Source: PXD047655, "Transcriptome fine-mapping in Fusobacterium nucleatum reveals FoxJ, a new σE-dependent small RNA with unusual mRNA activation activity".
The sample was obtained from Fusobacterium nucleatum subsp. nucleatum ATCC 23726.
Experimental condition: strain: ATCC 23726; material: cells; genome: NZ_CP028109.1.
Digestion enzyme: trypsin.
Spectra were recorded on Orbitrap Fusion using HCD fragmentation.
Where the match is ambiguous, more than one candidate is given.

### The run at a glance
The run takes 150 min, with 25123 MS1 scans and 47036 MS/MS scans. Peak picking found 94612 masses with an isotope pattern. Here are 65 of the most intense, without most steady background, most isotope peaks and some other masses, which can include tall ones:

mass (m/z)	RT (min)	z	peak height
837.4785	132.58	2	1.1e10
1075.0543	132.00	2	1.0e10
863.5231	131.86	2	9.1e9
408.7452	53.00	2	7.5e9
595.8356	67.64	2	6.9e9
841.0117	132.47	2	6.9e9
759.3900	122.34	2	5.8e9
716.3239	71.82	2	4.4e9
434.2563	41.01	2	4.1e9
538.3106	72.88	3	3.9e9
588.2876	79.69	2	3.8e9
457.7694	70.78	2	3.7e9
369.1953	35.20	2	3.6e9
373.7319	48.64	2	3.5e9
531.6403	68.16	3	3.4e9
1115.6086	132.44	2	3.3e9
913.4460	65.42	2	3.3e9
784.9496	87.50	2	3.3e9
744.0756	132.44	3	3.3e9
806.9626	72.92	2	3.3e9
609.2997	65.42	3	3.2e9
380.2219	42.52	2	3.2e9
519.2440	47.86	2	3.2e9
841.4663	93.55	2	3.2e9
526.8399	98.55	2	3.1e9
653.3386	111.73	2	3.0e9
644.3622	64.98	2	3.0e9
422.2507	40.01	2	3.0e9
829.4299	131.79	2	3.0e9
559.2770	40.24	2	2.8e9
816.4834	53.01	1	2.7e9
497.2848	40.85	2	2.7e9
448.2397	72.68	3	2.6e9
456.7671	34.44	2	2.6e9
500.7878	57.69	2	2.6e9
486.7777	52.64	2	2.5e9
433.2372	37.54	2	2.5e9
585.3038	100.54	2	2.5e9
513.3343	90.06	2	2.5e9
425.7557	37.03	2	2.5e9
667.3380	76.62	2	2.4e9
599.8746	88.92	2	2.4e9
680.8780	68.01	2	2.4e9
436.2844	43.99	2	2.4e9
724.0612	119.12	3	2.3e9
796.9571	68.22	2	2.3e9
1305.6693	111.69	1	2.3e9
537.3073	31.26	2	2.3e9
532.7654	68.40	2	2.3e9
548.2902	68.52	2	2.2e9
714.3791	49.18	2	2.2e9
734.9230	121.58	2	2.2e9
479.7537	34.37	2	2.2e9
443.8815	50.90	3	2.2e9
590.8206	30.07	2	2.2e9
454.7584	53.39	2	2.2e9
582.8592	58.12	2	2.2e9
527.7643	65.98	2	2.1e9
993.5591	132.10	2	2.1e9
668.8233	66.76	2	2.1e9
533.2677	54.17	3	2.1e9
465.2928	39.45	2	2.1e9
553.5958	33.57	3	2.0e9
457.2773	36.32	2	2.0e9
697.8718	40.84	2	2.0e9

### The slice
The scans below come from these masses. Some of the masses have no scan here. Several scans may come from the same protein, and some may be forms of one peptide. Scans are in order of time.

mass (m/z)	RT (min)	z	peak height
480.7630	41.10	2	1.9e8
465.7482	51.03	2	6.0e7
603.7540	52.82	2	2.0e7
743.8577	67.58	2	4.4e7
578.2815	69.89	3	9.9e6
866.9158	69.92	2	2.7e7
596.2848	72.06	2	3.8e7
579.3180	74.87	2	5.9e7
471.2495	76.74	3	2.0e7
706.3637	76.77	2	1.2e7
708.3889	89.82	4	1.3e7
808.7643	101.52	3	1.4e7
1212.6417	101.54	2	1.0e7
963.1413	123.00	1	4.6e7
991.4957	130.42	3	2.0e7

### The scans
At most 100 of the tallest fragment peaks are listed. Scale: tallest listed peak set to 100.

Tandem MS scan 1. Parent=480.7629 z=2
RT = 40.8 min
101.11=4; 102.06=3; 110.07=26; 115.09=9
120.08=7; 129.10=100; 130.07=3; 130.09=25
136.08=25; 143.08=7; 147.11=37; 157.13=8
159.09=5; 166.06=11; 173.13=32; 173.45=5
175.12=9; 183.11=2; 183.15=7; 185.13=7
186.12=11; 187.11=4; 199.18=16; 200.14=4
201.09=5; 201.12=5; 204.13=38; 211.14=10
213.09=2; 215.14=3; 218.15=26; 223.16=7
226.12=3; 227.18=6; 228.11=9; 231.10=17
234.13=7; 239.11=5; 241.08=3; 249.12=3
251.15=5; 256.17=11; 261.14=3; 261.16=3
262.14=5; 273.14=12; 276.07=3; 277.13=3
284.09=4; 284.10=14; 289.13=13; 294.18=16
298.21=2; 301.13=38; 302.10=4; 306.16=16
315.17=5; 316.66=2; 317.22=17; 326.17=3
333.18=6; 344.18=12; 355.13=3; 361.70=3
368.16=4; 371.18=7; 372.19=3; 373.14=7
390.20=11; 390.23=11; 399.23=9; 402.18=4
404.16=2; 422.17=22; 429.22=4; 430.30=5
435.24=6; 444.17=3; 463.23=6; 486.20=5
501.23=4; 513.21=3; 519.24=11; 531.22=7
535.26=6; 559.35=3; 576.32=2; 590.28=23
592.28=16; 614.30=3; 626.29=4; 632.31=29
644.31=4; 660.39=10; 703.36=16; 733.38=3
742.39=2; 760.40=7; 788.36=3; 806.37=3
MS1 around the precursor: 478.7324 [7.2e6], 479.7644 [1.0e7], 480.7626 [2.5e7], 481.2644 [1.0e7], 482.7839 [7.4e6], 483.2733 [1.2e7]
Match: YHTEILGK (99%)
Peaks accounted for:
mz,ion
101.11,K immonium
102.06,E immonium
110.07,H immonium
129.10,y1-H2O
130.09,y1-NH3
136.08,Y immonium
147.11,y1
186.12,y2-H2O
187.11,y2-NH3
204.13,y2
273.14,a2
301.13,b2
317.22,y3
326.17,internal TEI-H2O
344.18,internal TEI
368.16,internal HTE
390.23,y7-H2O 2+
399.23,y7 2+
402.18,b3
430.30,y4
513.21,b4-H2O
531.22,b4
559.35,y5
626.29,b5-H2O
644.31,b5
660.39,y6

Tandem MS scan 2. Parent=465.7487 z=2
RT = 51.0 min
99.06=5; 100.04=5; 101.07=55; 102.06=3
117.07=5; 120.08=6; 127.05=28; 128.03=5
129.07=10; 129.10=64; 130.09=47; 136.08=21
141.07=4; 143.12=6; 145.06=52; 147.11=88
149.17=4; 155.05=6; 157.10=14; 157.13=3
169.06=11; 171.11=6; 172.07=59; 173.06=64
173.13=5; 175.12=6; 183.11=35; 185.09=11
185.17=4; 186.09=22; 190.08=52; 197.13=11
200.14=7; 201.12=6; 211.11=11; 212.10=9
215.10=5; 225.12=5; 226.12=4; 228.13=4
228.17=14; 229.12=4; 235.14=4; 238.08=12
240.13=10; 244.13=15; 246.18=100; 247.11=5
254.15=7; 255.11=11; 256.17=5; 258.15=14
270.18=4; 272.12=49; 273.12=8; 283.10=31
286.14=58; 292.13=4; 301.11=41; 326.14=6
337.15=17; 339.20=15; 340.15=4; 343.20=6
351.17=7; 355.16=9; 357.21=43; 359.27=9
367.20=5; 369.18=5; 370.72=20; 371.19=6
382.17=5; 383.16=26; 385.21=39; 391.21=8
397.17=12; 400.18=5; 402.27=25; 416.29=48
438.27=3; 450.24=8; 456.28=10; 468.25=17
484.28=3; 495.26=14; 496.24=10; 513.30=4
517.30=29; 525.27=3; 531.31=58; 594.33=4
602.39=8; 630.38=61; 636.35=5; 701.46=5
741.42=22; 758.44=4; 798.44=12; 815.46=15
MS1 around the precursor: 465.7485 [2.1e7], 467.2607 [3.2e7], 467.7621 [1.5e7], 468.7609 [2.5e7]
Match: DGQLDGVVK (99%)
Peaks accounted for:
mz,ion
101.07,Q immonium
129.10,y1-H2O
130.09,y1-NH3
145.06,a2
147.11,y1
155.05,b2-H2O
173.06,b2
228.17,y2-H2O
246.18,y2
256.17,internal GVV
272.12,internal DGV
273.12,a3
283.10,b3-H2O
286.14,internal LDG
301.11,b3
370.72,y7-H2O 2+
371.19,internal DGVV
385.21,internal LDGV
397.17,b4-NH3
402.27,y4
517.30,y5
630.38,y6
741.42,y7-NH3
758.44,y7
798.44,y8-NH3
815.46,y8

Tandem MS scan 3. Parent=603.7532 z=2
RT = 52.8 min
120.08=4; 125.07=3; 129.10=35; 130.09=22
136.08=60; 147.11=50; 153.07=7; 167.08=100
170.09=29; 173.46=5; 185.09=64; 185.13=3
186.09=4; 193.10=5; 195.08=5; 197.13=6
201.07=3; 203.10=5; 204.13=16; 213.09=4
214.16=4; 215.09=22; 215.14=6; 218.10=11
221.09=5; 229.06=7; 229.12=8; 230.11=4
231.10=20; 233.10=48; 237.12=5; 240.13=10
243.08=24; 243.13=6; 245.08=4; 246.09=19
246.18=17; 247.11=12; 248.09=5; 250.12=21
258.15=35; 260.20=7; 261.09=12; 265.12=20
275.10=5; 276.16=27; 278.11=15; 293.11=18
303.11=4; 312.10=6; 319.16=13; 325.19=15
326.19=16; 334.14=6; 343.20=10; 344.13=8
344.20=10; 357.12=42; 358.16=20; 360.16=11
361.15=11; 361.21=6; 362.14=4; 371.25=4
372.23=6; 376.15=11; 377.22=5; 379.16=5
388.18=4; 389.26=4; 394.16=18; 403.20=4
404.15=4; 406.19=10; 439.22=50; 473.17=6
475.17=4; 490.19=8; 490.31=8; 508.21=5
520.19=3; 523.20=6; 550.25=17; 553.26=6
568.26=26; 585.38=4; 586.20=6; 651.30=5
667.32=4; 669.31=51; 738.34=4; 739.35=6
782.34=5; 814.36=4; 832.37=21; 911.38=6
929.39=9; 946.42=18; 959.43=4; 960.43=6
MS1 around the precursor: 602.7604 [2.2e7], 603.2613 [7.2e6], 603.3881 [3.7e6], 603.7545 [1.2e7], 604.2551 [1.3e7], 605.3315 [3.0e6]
Match: EMNYTEYEK (99%)
Peaks accounted for:
mz,ion
129.10,y1-H2O
130.09,y1-NH3
136.08,Y immonium
147.11,y1
233.10,a2
243.08,b2-H2O
258.15,y2-H2O
261.09,b2
276.16,y2
357.12,b3-H2O
361.15,internal NYT-H2O
376.15,internal YTE-H2O
379.16,internal NYT
394.16,internal YTE
439.22,y3
508.21,internal NYTE
520.19,b4-H2O
523.20,internal TEYE
550.25,y4-H2O
568.26,y4
651.30,y5-H2O
669.31,y5
814.36,y6-H2O
832.37,y6
929.39,y7-NH3
946.42,y7

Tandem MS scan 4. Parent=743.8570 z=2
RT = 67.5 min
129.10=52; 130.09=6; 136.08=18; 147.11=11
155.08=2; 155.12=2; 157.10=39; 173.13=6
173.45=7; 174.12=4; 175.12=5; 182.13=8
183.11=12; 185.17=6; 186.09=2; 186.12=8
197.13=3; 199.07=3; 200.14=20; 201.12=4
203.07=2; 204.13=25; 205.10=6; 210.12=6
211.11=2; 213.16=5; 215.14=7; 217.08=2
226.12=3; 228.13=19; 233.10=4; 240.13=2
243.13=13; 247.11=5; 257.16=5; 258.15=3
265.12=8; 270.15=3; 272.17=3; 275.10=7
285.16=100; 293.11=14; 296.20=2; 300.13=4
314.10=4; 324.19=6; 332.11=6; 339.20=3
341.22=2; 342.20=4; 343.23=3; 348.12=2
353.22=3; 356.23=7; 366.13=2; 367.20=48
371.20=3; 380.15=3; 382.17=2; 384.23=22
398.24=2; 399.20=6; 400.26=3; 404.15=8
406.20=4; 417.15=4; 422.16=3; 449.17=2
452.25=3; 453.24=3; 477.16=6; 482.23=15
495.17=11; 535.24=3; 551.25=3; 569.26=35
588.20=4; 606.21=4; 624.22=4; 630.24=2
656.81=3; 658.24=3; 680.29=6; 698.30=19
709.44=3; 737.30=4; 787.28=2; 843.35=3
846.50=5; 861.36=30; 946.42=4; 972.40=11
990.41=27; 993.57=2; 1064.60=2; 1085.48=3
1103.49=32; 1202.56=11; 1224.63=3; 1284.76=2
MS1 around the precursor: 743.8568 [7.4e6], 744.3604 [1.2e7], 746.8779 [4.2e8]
Match: GVQVIEYESDYGK (99%)
Peaks accounted for:
mz,ion
129.10,a2
130.09,y1-NH3
136.08,Y immonium
147.11,y1
157.10,b2
185.17,internal VI-CO
186.12,y2-H2O
199.07,internal ES-H2O
200.14,internal VQ-CO
203.07,internal SD
204.13,y2
213.16,internal VI
215.14,internal IE-CO
217.08,internal ES
228.13,internal VQ
243.13,internal IE
257.16,a3
265.12,internal EY-CO
275.10,internal EY-H2O
285.16,b3
293.11,internal EY
314.10,internal ESD-H2O
324.19,internal VIE-H2O
332.11,internal ESD
341.22,internal QVI
342.20,internal VIE
348.12,internal SDY-H2O
356.23,a4
366.13,internal SDY
367.20,y3
380.15,internal YES
384.23,b4
404.15,internal EYE-H2O
406.20,internal IEY
422.16,internal EYE
482.23,y4
495.17,internal YESD
535.24,internal IEYE
551.25,y5-H2O
569.26,y5
656.81,y11-H2O 2+
680.29,y6-H2O
698.30,y6
843.35,y7-H2O
861.36,y7
972.40,y8-H2O
990.41,y8
1085.48,y9-H2O
1103.49,y9
1202.56,y10

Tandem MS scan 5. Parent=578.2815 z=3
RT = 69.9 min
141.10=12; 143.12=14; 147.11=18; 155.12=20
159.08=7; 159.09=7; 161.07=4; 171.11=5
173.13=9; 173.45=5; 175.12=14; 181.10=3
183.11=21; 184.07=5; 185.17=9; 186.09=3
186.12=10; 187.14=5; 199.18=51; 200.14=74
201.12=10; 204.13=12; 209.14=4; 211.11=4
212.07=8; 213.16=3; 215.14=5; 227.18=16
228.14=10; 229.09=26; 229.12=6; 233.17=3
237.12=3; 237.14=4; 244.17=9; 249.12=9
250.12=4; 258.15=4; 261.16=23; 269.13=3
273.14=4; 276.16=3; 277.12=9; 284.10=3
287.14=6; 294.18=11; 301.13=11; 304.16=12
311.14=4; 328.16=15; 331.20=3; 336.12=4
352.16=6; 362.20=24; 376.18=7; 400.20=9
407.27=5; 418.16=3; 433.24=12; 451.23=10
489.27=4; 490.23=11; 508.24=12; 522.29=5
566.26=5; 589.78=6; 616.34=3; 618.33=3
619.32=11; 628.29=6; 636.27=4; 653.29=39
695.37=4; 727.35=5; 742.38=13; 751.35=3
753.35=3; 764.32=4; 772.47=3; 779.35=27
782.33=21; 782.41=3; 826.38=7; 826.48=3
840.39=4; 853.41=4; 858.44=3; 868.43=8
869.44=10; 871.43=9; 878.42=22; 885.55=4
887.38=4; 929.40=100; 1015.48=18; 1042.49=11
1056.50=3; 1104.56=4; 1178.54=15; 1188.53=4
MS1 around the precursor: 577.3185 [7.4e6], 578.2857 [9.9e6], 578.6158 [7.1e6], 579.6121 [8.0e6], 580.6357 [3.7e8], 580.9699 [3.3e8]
Match: NINNVYHVC(+57.02)WATGGK (99%)
Peaks accounted for:
mz,ion
147.11,y1
159.09,W immonium
186.12,y2-H2O
200.14,a2
204.13,y2
211.11,b2-NH3
228.14,b2
261.16,y3
287.14,internal ATGG
328.16,internal NNV
362.20,y4
400.20,internal VYH
418.16,internal C(+57.02)WA
433.24,y5
508.24,y9 2+
589.78,y10 2+
619.32,y6
753.35,y13 2+
779.35,y7
878.42,y8
1015.48,y9
1178.54,y10

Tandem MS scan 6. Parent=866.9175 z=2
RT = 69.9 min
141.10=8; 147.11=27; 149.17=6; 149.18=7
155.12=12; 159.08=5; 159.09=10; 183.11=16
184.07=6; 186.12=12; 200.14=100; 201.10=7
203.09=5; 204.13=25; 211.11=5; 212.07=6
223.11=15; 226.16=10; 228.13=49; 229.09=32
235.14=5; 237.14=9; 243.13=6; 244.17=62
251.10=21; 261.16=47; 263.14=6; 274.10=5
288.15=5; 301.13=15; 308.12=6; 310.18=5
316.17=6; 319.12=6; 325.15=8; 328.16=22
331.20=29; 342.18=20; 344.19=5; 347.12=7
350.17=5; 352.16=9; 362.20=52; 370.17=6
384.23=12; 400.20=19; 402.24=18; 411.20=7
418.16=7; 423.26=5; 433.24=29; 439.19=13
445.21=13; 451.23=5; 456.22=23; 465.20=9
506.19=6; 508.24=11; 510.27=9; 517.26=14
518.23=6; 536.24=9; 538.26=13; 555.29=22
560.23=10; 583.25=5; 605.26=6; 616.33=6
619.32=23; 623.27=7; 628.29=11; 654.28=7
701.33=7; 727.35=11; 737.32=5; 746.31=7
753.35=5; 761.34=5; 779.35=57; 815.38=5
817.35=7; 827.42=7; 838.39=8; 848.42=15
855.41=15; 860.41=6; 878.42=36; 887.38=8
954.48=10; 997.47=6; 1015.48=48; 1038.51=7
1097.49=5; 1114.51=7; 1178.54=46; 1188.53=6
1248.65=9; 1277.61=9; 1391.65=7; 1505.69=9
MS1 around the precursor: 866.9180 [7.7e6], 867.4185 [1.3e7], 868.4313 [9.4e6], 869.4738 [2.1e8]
The same neutral mass as scan 5, in a different charge state and at about the same time. Recurring here: scan 5's y5, y6, y7, y8, y9, y9 2+, y10 and y13 2+.
Match: NINNVYHVC(+57.02)WATGGK (99%)
Peaks accounted for:
mz,ion
147.11,y1
159.08,internal TG
159.09,W immonium
186.12,y2-H2O
200.14,a2
201.10,internal NN-CO
204.13,y2
211.11,b2-NH3
228.13,b2
229.09,internal NN
235.14,internal VY-CO
237.14,internal HV
261.16,y3
263.14,internal VY
301.13,internal YH
319.12,internal C(+57.02)W-CO
325.15,b3-NH3
328.16,internal NNV
342.18,b3
344.19,y4-H2O
347.12,internal C(+57.02)W
362.20,y4
400.20,internal VYH
418.16,internal C(+57.02)WA
433.24,y5
439.19,b4-NH3
456.22,b4
508.24,y9 2+
538.26,b5-NH3
555.29,b5
560.23,internal YHVC(+57.02)
583.25,internal HVC(+57.02)W
619.32,y6
753.35,y13 2+
761.34,y7-H2O
779.35,y7
827.42,a7
838.39,b7-NH3
855.41,b7
860.41,y8-H2O
878.42,y8
954.48,b8
997.47,y9-H2O
1015.48,y9
1097.49,b9-NH3
1114.51,b9
1178.54,y10
1277.61,y11
1391.65,y12
1505.69,y13

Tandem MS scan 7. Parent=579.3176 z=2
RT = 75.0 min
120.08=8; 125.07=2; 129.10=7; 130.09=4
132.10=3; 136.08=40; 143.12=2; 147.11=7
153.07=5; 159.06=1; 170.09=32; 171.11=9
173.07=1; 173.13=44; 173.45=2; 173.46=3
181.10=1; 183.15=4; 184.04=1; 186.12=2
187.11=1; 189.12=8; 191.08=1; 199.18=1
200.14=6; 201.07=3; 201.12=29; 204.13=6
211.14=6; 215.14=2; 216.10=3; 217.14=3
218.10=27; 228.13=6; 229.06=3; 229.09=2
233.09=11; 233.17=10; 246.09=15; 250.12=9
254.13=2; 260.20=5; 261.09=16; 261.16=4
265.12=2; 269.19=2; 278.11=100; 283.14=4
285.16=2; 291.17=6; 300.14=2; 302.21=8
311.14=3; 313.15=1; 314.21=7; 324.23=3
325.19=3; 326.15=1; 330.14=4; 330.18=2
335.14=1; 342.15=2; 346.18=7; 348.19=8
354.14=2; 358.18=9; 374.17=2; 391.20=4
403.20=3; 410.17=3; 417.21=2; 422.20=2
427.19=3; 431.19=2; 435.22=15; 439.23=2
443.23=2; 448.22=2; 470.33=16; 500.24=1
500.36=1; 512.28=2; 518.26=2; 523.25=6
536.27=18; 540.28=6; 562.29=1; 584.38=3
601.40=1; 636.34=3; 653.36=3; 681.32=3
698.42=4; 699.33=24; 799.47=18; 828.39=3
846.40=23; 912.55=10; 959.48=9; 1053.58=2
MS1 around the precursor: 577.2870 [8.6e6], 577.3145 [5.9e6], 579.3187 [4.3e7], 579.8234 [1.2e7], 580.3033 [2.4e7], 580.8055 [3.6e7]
Match: NMITNNPLIK (90%)
Peaks accounted for:
mz,ion
129.10,y1-H2O
130.09,y1-NH3
147.11,y1
218.10,a2
229.06,b2-NH3
246.09,b2
260.20,y2
342.15,b3-NH3
470.33,y4
584.38,y5
698.42,y6
799.47,y7
912.55,y8
Probably mixed in: SLLFYTSGSGK, charge 2, m/z 580.30; its peaks: b2 201.12, y2 204.13, y3 291.17, b3 314.21, y4 348.19, y5 435.22, y6 536.27, y7 699.33, y8 846.40, y9 959.48

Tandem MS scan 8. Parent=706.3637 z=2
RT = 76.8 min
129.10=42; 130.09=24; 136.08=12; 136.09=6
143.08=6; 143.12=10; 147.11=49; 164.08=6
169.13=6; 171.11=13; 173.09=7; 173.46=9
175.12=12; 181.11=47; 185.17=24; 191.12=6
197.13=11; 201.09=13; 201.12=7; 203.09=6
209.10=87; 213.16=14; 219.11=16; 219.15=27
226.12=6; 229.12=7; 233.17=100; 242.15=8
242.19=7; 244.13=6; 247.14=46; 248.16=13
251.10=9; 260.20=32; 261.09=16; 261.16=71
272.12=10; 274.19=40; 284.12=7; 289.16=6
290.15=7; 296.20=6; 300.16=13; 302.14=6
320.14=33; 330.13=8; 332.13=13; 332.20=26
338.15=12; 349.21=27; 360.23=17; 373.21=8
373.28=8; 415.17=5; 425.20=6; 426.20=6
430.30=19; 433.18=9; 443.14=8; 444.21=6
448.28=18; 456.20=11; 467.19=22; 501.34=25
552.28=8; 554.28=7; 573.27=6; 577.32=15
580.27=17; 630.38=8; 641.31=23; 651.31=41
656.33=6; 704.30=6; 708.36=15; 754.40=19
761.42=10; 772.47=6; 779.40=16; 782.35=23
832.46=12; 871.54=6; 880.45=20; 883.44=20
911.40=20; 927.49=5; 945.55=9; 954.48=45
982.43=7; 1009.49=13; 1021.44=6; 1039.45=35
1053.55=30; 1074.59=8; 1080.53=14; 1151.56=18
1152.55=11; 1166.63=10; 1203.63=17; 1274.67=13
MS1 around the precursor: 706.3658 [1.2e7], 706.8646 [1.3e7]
Match: HAEELAMEAGLLK (99%)
Peaks accounted for:
mz,ion
129.10,y1-H2O
130.09,y1-NH3
147.11,y1
181.11,a2
209.10,b2
242.15,internal AGL
242.19,y2-H2O
260.20,y2
320.14,b3-H2O
330.13,internal AEE
332.13,internal AME
338.15,b3
373.28,y3
430.30,y4
456.20,b8 2+
467.19,b4
501.34,y5
552.28,a5
580.27,b5
630.38,y6
651.31,b6
761.42,y7
782.35,b7
832.46,y8
911.40,b8
945.55,y9
982.43,b9
1021.44,b10-H2O
1039.45,b10
1074.59,y10
1203.63,y11
1274.67,y12

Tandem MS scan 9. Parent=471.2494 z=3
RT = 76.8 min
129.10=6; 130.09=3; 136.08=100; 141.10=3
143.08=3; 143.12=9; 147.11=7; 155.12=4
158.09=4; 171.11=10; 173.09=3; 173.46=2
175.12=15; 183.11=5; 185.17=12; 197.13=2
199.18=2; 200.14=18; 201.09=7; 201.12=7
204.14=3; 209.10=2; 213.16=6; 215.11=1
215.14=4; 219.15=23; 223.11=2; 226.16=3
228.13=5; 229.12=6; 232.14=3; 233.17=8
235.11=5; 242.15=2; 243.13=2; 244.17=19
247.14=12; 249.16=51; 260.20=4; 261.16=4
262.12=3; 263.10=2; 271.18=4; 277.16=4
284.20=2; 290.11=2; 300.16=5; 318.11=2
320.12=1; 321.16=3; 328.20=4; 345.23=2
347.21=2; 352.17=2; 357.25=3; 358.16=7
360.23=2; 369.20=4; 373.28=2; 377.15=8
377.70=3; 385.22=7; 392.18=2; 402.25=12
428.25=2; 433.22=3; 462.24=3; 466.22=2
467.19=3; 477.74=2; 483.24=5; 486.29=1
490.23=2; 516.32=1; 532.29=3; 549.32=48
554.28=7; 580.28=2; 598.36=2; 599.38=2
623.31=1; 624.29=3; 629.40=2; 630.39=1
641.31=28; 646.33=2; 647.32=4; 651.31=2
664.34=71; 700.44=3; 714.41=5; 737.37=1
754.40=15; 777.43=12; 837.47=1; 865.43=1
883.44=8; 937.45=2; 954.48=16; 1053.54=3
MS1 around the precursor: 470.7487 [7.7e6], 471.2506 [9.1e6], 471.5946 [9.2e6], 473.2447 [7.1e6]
The same neutral mass as scan 8, at another charge and at about the same time. Recurring here: that scan's b2, b4, b5, b6, y1, y2, y3 and y6.
Match: HAEELAMEAGLLK (90%)
Peaks accounted for:
mz,ion
129.10,y1-H2O
130.09,y1-NH3
147.11,y1
209.10,b2
260.20,y2
373.28,y3
467.19,b4
580.28,b5
630.39,y6
651.31,b6
Probably mixed in: YIDFGGIR, charge 2, m/z 470.75; its peaks: y1 175.12, b2 277.16, y3 345.23, b3 392.18, y4 402.25, y5 549.32, y6 664.34, y7 777.43

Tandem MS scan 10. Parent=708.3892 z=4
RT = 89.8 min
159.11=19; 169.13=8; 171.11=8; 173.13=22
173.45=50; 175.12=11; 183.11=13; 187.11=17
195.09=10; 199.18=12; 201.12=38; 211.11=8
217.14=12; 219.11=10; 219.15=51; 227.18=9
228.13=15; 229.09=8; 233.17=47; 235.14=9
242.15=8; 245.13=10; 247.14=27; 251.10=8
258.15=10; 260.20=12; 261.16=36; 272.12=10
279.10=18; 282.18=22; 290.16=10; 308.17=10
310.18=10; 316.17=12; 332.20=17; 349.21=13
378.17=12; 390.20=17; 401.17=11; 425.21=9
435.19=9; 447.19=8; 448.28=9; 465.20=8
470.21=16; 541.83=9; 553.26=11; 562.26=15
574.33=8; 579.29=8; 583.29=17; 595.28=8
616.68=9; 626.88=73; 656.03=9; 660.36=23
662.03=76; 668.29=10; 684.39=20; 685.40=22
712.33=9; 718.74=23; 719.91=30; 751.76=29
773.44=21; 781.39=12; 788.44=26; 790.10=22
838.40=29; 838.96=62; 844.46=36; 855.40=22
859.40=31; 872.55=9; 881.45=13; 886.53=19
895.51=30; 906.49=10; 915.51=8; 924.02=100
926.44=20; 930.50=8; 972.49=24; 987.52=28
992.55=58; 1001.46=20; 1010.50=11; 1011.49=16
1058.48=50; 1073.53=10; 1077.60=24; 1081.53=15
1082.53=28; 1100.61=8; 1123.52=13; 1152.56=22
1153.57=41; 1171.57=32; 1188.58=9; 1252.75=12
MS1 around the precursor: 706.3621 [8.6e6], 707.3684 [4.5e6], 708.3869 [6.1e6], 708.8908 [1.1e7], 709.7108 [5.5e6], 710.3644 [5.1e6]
Match: ISVYDVGIHGITHADGLAVARPSGLVGR (99%)
Peaks accounted for:
mz,ion
173.13,a2
175.12,y1
183.11,b2-H2O
201.12,b2
242.15,internal GLA
258.15,internal SGL
272.12,internal DVG
282.18,b3-H2O
308.17,internal GIH
378.17,internal VYD
435.19,internal YDVG
465.20,internal SVYD
541.83,y11 2+
626.88,y13 2+
662.03,y20 3+
684.39,y14 2+
685.40,y7
718.74,y22 3+
719.91,y15 2+
751.76,y23 3+
788.44,y16 2+
790.10,y24 3+
838.96,y17 2+
844.46,y25 3+
895.51,y18 2+
906.49,y27 3+
915.51,y19-NH3 2+
924.02,y19 2+
992.55,y20 2+
1077.60,y22 2+
1252.75,y13
Probably mixed in: INNTIFEIC(+57.02)YK, charge 2, m/z 707.86; its peaks: b2 228.13, y2 310.18, y3 470.21, y4 583.29, y5 712.33, y6 859.40, y7 972.49, y8 1073.53

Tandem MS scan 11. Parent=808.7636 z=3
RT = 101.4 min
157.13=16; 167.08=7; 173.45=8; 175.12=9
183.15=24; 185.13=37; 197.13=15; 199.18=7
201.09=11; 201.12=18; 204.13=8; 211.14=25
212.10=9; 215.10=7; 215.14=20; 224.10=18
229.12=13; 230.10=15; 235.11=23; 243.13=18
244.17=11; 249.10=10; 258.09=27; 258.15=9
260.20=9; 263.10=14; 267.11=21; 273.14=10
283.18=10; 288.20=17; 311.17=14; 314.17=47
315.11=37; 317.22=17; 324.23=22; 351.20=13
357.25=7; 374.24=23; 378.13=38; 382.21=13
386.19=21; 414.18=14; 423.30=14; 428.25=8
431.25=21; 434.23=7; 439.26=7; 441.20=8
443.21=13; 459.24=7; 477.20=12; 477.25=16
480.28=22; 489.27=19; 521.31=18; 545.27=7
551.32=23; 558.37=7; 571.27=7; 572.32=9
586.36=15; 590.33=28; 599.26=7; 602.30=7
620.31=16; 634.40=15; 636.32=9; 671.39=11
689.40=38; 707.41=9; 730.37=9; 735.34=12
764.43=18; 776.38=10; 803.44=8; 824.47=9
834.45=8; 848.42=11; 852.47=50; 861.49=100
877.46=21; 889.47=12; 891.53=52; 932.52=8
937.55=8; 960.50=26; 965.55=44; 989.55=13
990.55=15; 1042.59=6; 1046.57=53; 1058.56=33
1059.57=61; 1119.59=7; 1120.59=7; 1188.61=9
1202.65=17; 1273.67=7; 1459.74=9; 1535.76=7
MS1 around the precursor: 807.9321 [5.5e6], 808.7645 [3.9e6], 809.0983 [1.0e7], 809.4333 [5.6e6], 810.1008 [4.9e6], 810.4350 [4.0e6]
Match: EHPLIVYIPC(+57.02)GVGGAPGGVAYGLK (99%)
Peaks accounted for:
mz,ion
212.10,internal PGG
249.10,b2-H2O
260.20,y2
267.11,b2
311.17,internal PGGV
315.11,internal PC(+57.02)G
317.22,y3
324.23,internal PLI
382.21,internal PGGVA
414.18,internal PC(+57.02)GV
423.30,internal PLIV
431.25,y9 2+
459.24,b4-H2O
477.25,b4
480.28,y4
545.27,internal PGGVAY
551.32,y5
572.32,b5-H2O
586.36,internal PLIVY
590.33,b5
671.39,b6-H2O
689.40,b6
707.41,y7
730.37,y16 2+
764.43,y8
824.47,a7
834.45,b7-H2O
852.47,b7
861.49,y9
932.52,y10
937.55,a8
965.55,b8
989.55,y11
990.55,y11 isotope
1046.57,y12
1202.65,y14
1459.74,y16

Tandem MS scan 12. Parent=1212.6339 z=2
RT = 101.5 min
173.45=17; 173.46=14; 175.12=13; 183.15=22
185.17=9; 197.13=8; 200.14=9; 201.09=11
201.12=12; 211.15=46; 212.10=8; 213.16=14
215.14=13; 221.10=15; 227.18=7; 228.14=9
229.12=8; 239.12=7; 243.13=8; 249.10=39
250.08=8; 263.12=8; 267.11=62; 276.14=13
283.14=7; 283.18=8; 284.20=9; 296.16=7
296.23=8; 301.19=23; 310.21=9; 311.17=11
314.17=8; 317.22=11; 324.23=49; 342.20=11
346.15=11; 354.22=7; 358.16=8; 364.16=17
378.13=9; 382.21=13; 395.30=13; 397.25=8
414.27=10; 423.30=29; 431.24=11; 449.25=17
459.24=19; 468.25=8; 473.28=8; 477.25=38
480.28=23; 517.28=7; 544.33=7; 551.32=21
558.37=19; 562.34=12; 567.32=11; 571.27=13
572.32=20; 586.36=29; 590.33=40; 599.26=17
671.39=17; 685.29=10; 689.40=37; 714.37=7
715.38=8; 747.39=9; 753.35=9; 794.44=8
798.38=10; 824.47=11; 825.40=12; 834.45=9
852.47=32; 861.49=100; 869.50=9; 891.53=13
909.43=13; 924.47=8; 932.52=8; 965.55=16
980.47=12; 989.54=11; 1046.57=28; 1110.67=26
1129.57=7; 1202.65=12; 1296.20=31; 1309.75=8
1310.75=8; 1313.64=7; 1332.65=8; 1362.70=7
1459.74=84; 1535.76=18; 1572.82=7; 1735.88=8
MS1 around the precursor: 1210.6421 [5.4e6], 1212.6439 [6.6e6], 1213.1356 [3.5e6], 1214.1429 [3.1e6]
Same neutral mass as scan 11, in a different charge state and at about the same time. The peaks in common include that scan's y4, y5, y9, y10, y11, y12, y14 and y16.
Match: EHPLIVYIPC(+57.02)GVGGAPGGVAYGLK (90%)
Peaks accounted for:
mz,ion
183.15,internal PL-CO
185.17,internal IV-CO
211.15,internal PL
212.10,internal PGG
213.16,internal IV
227.18,internal LI
228.14,internal GVA
239.12,a2
249.10,b2-H2O
267.11,b2
283.14,internal GGAP
311.17,internal PGGV
317.22,y3
324.23,internal PLI
346.15,b3-H2O
364.16,b3
382.21,internal PGGVA
423.30,internal PLIV
449.25,a4
459.24,b4-H2O
473.28,internal VYIP
477.25,b4
480.28,y4
551.32,y5
562.34,a5
572.32,b5-H2O
586.36,internal PLIVY
590.33,b5
671.39,b6-H2O
689.40,b6
824.47,a7
834.45,b7-H2O
852.47,b7
861.49,y9
932.52,y10
965.55,b8
989.54,y11
1046.57,y12
1202.65,y14
1362.70,y15
1459.74,y16
1572.82,y17
1735.88,y18

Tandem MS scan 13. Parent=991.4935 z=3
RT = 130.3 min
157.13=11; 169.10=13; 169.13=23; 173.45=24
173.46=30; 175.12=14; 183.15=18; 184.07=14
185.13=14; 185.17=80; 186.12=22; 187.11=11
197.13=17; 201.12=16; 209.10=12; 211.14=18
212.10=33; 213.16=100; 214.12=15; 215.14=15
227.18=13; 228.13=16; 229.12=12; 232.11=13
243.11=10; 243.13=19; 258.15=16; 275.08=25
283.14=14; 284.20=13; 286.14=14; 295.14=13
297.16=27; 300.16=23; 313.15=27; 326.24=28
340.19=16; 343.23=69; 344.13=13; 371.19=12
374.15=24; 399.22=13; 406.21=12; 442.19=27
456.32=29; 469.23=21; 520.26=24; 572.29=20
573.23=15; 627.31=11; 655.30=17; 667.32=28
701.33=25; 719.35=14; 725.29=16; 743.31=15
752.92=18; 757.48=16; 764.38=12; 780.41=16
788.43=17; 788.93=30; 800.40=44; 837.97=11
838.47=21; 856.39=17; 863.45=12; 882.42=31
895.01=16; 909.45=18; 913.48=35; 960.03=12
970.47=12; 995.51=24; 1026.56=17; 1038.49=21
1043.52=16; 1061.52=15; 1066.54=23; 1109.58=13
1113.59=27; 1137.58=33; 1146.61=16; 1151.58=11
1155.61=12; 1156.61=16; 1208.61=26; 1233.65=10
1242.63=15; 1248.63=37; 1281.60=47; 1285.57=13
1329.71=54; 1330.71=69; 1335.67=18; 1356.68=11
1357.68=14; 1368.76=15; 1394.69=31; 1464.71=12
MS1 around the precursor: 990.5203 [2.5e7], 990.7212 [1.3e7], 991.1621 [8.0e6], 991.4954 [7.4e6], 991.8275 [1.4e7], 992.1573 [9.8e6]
Match: KVFPETEETYGIIESPLEEIFNMQK as its M+1 isotope (99%)
Peaks accounted for:
mz,ion
211.14,b2-NH3
228.13,b4-NH3 2+
258.15,y2-NH3
406.21,y3
520.26,y4
667.32,y5
780.41,y6
909.45,y7
1038.49,y8
1061.52,b9
1151.58,y9
1248.63,y10
1281.60,b11
1335.67,y11
1394.69,b12
1464.71,y12

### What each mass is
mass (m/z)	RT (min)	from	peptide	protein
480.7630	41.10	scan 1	YHTEILGK	dsdA
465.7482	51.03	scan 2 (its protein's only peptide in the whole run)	DGQLDGVVK	Toxin-antitoxin system YwqK family antitoxin (A0A323TWT7) (rests on one peptide)
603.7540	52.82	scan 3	EMNYTEYEK	dsdA
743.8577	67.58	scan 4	GVQVIEYESDYGK	dsdA
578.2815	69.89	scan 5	NINNVYHVC(+57.02)WATGGK	dsdA
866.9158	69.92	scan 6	NINNVYHVC(+57.02)WATGGK	dsdA
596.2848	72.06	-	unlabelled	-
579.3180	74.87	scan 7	NMITNNPLIK	a variant or close relative of dsdA
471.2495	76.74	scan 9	HAEELAMEAGLLK	dsdA
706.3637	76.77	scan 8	HAEELAMEAGLLK	dsdA
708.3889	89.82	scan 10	ISVYDVGIHGITHADGLAVARPSGLVGR	dsdA
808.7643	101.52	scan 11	EHPLIVYIPC(+57.02)GVGGAPGGVAYGLK	dsdA
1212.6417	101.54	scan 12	EHPLIVYIPC(+57.02)GVGGAPGGVAYGLK	dsdA
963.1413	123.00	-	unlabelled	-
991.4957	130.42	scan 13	KVFPETEETYGIIESPLEEIFNMQK as its M+1 isotope	dsdA

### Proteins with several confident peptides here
- Scans 1, 3, 4, 5, 6, 7, 8, 9, 10, 11, 12 and 13: 9 peptides of Probable D-serine dehydratase (dsdA, Q8RFX6) or of its close relatives.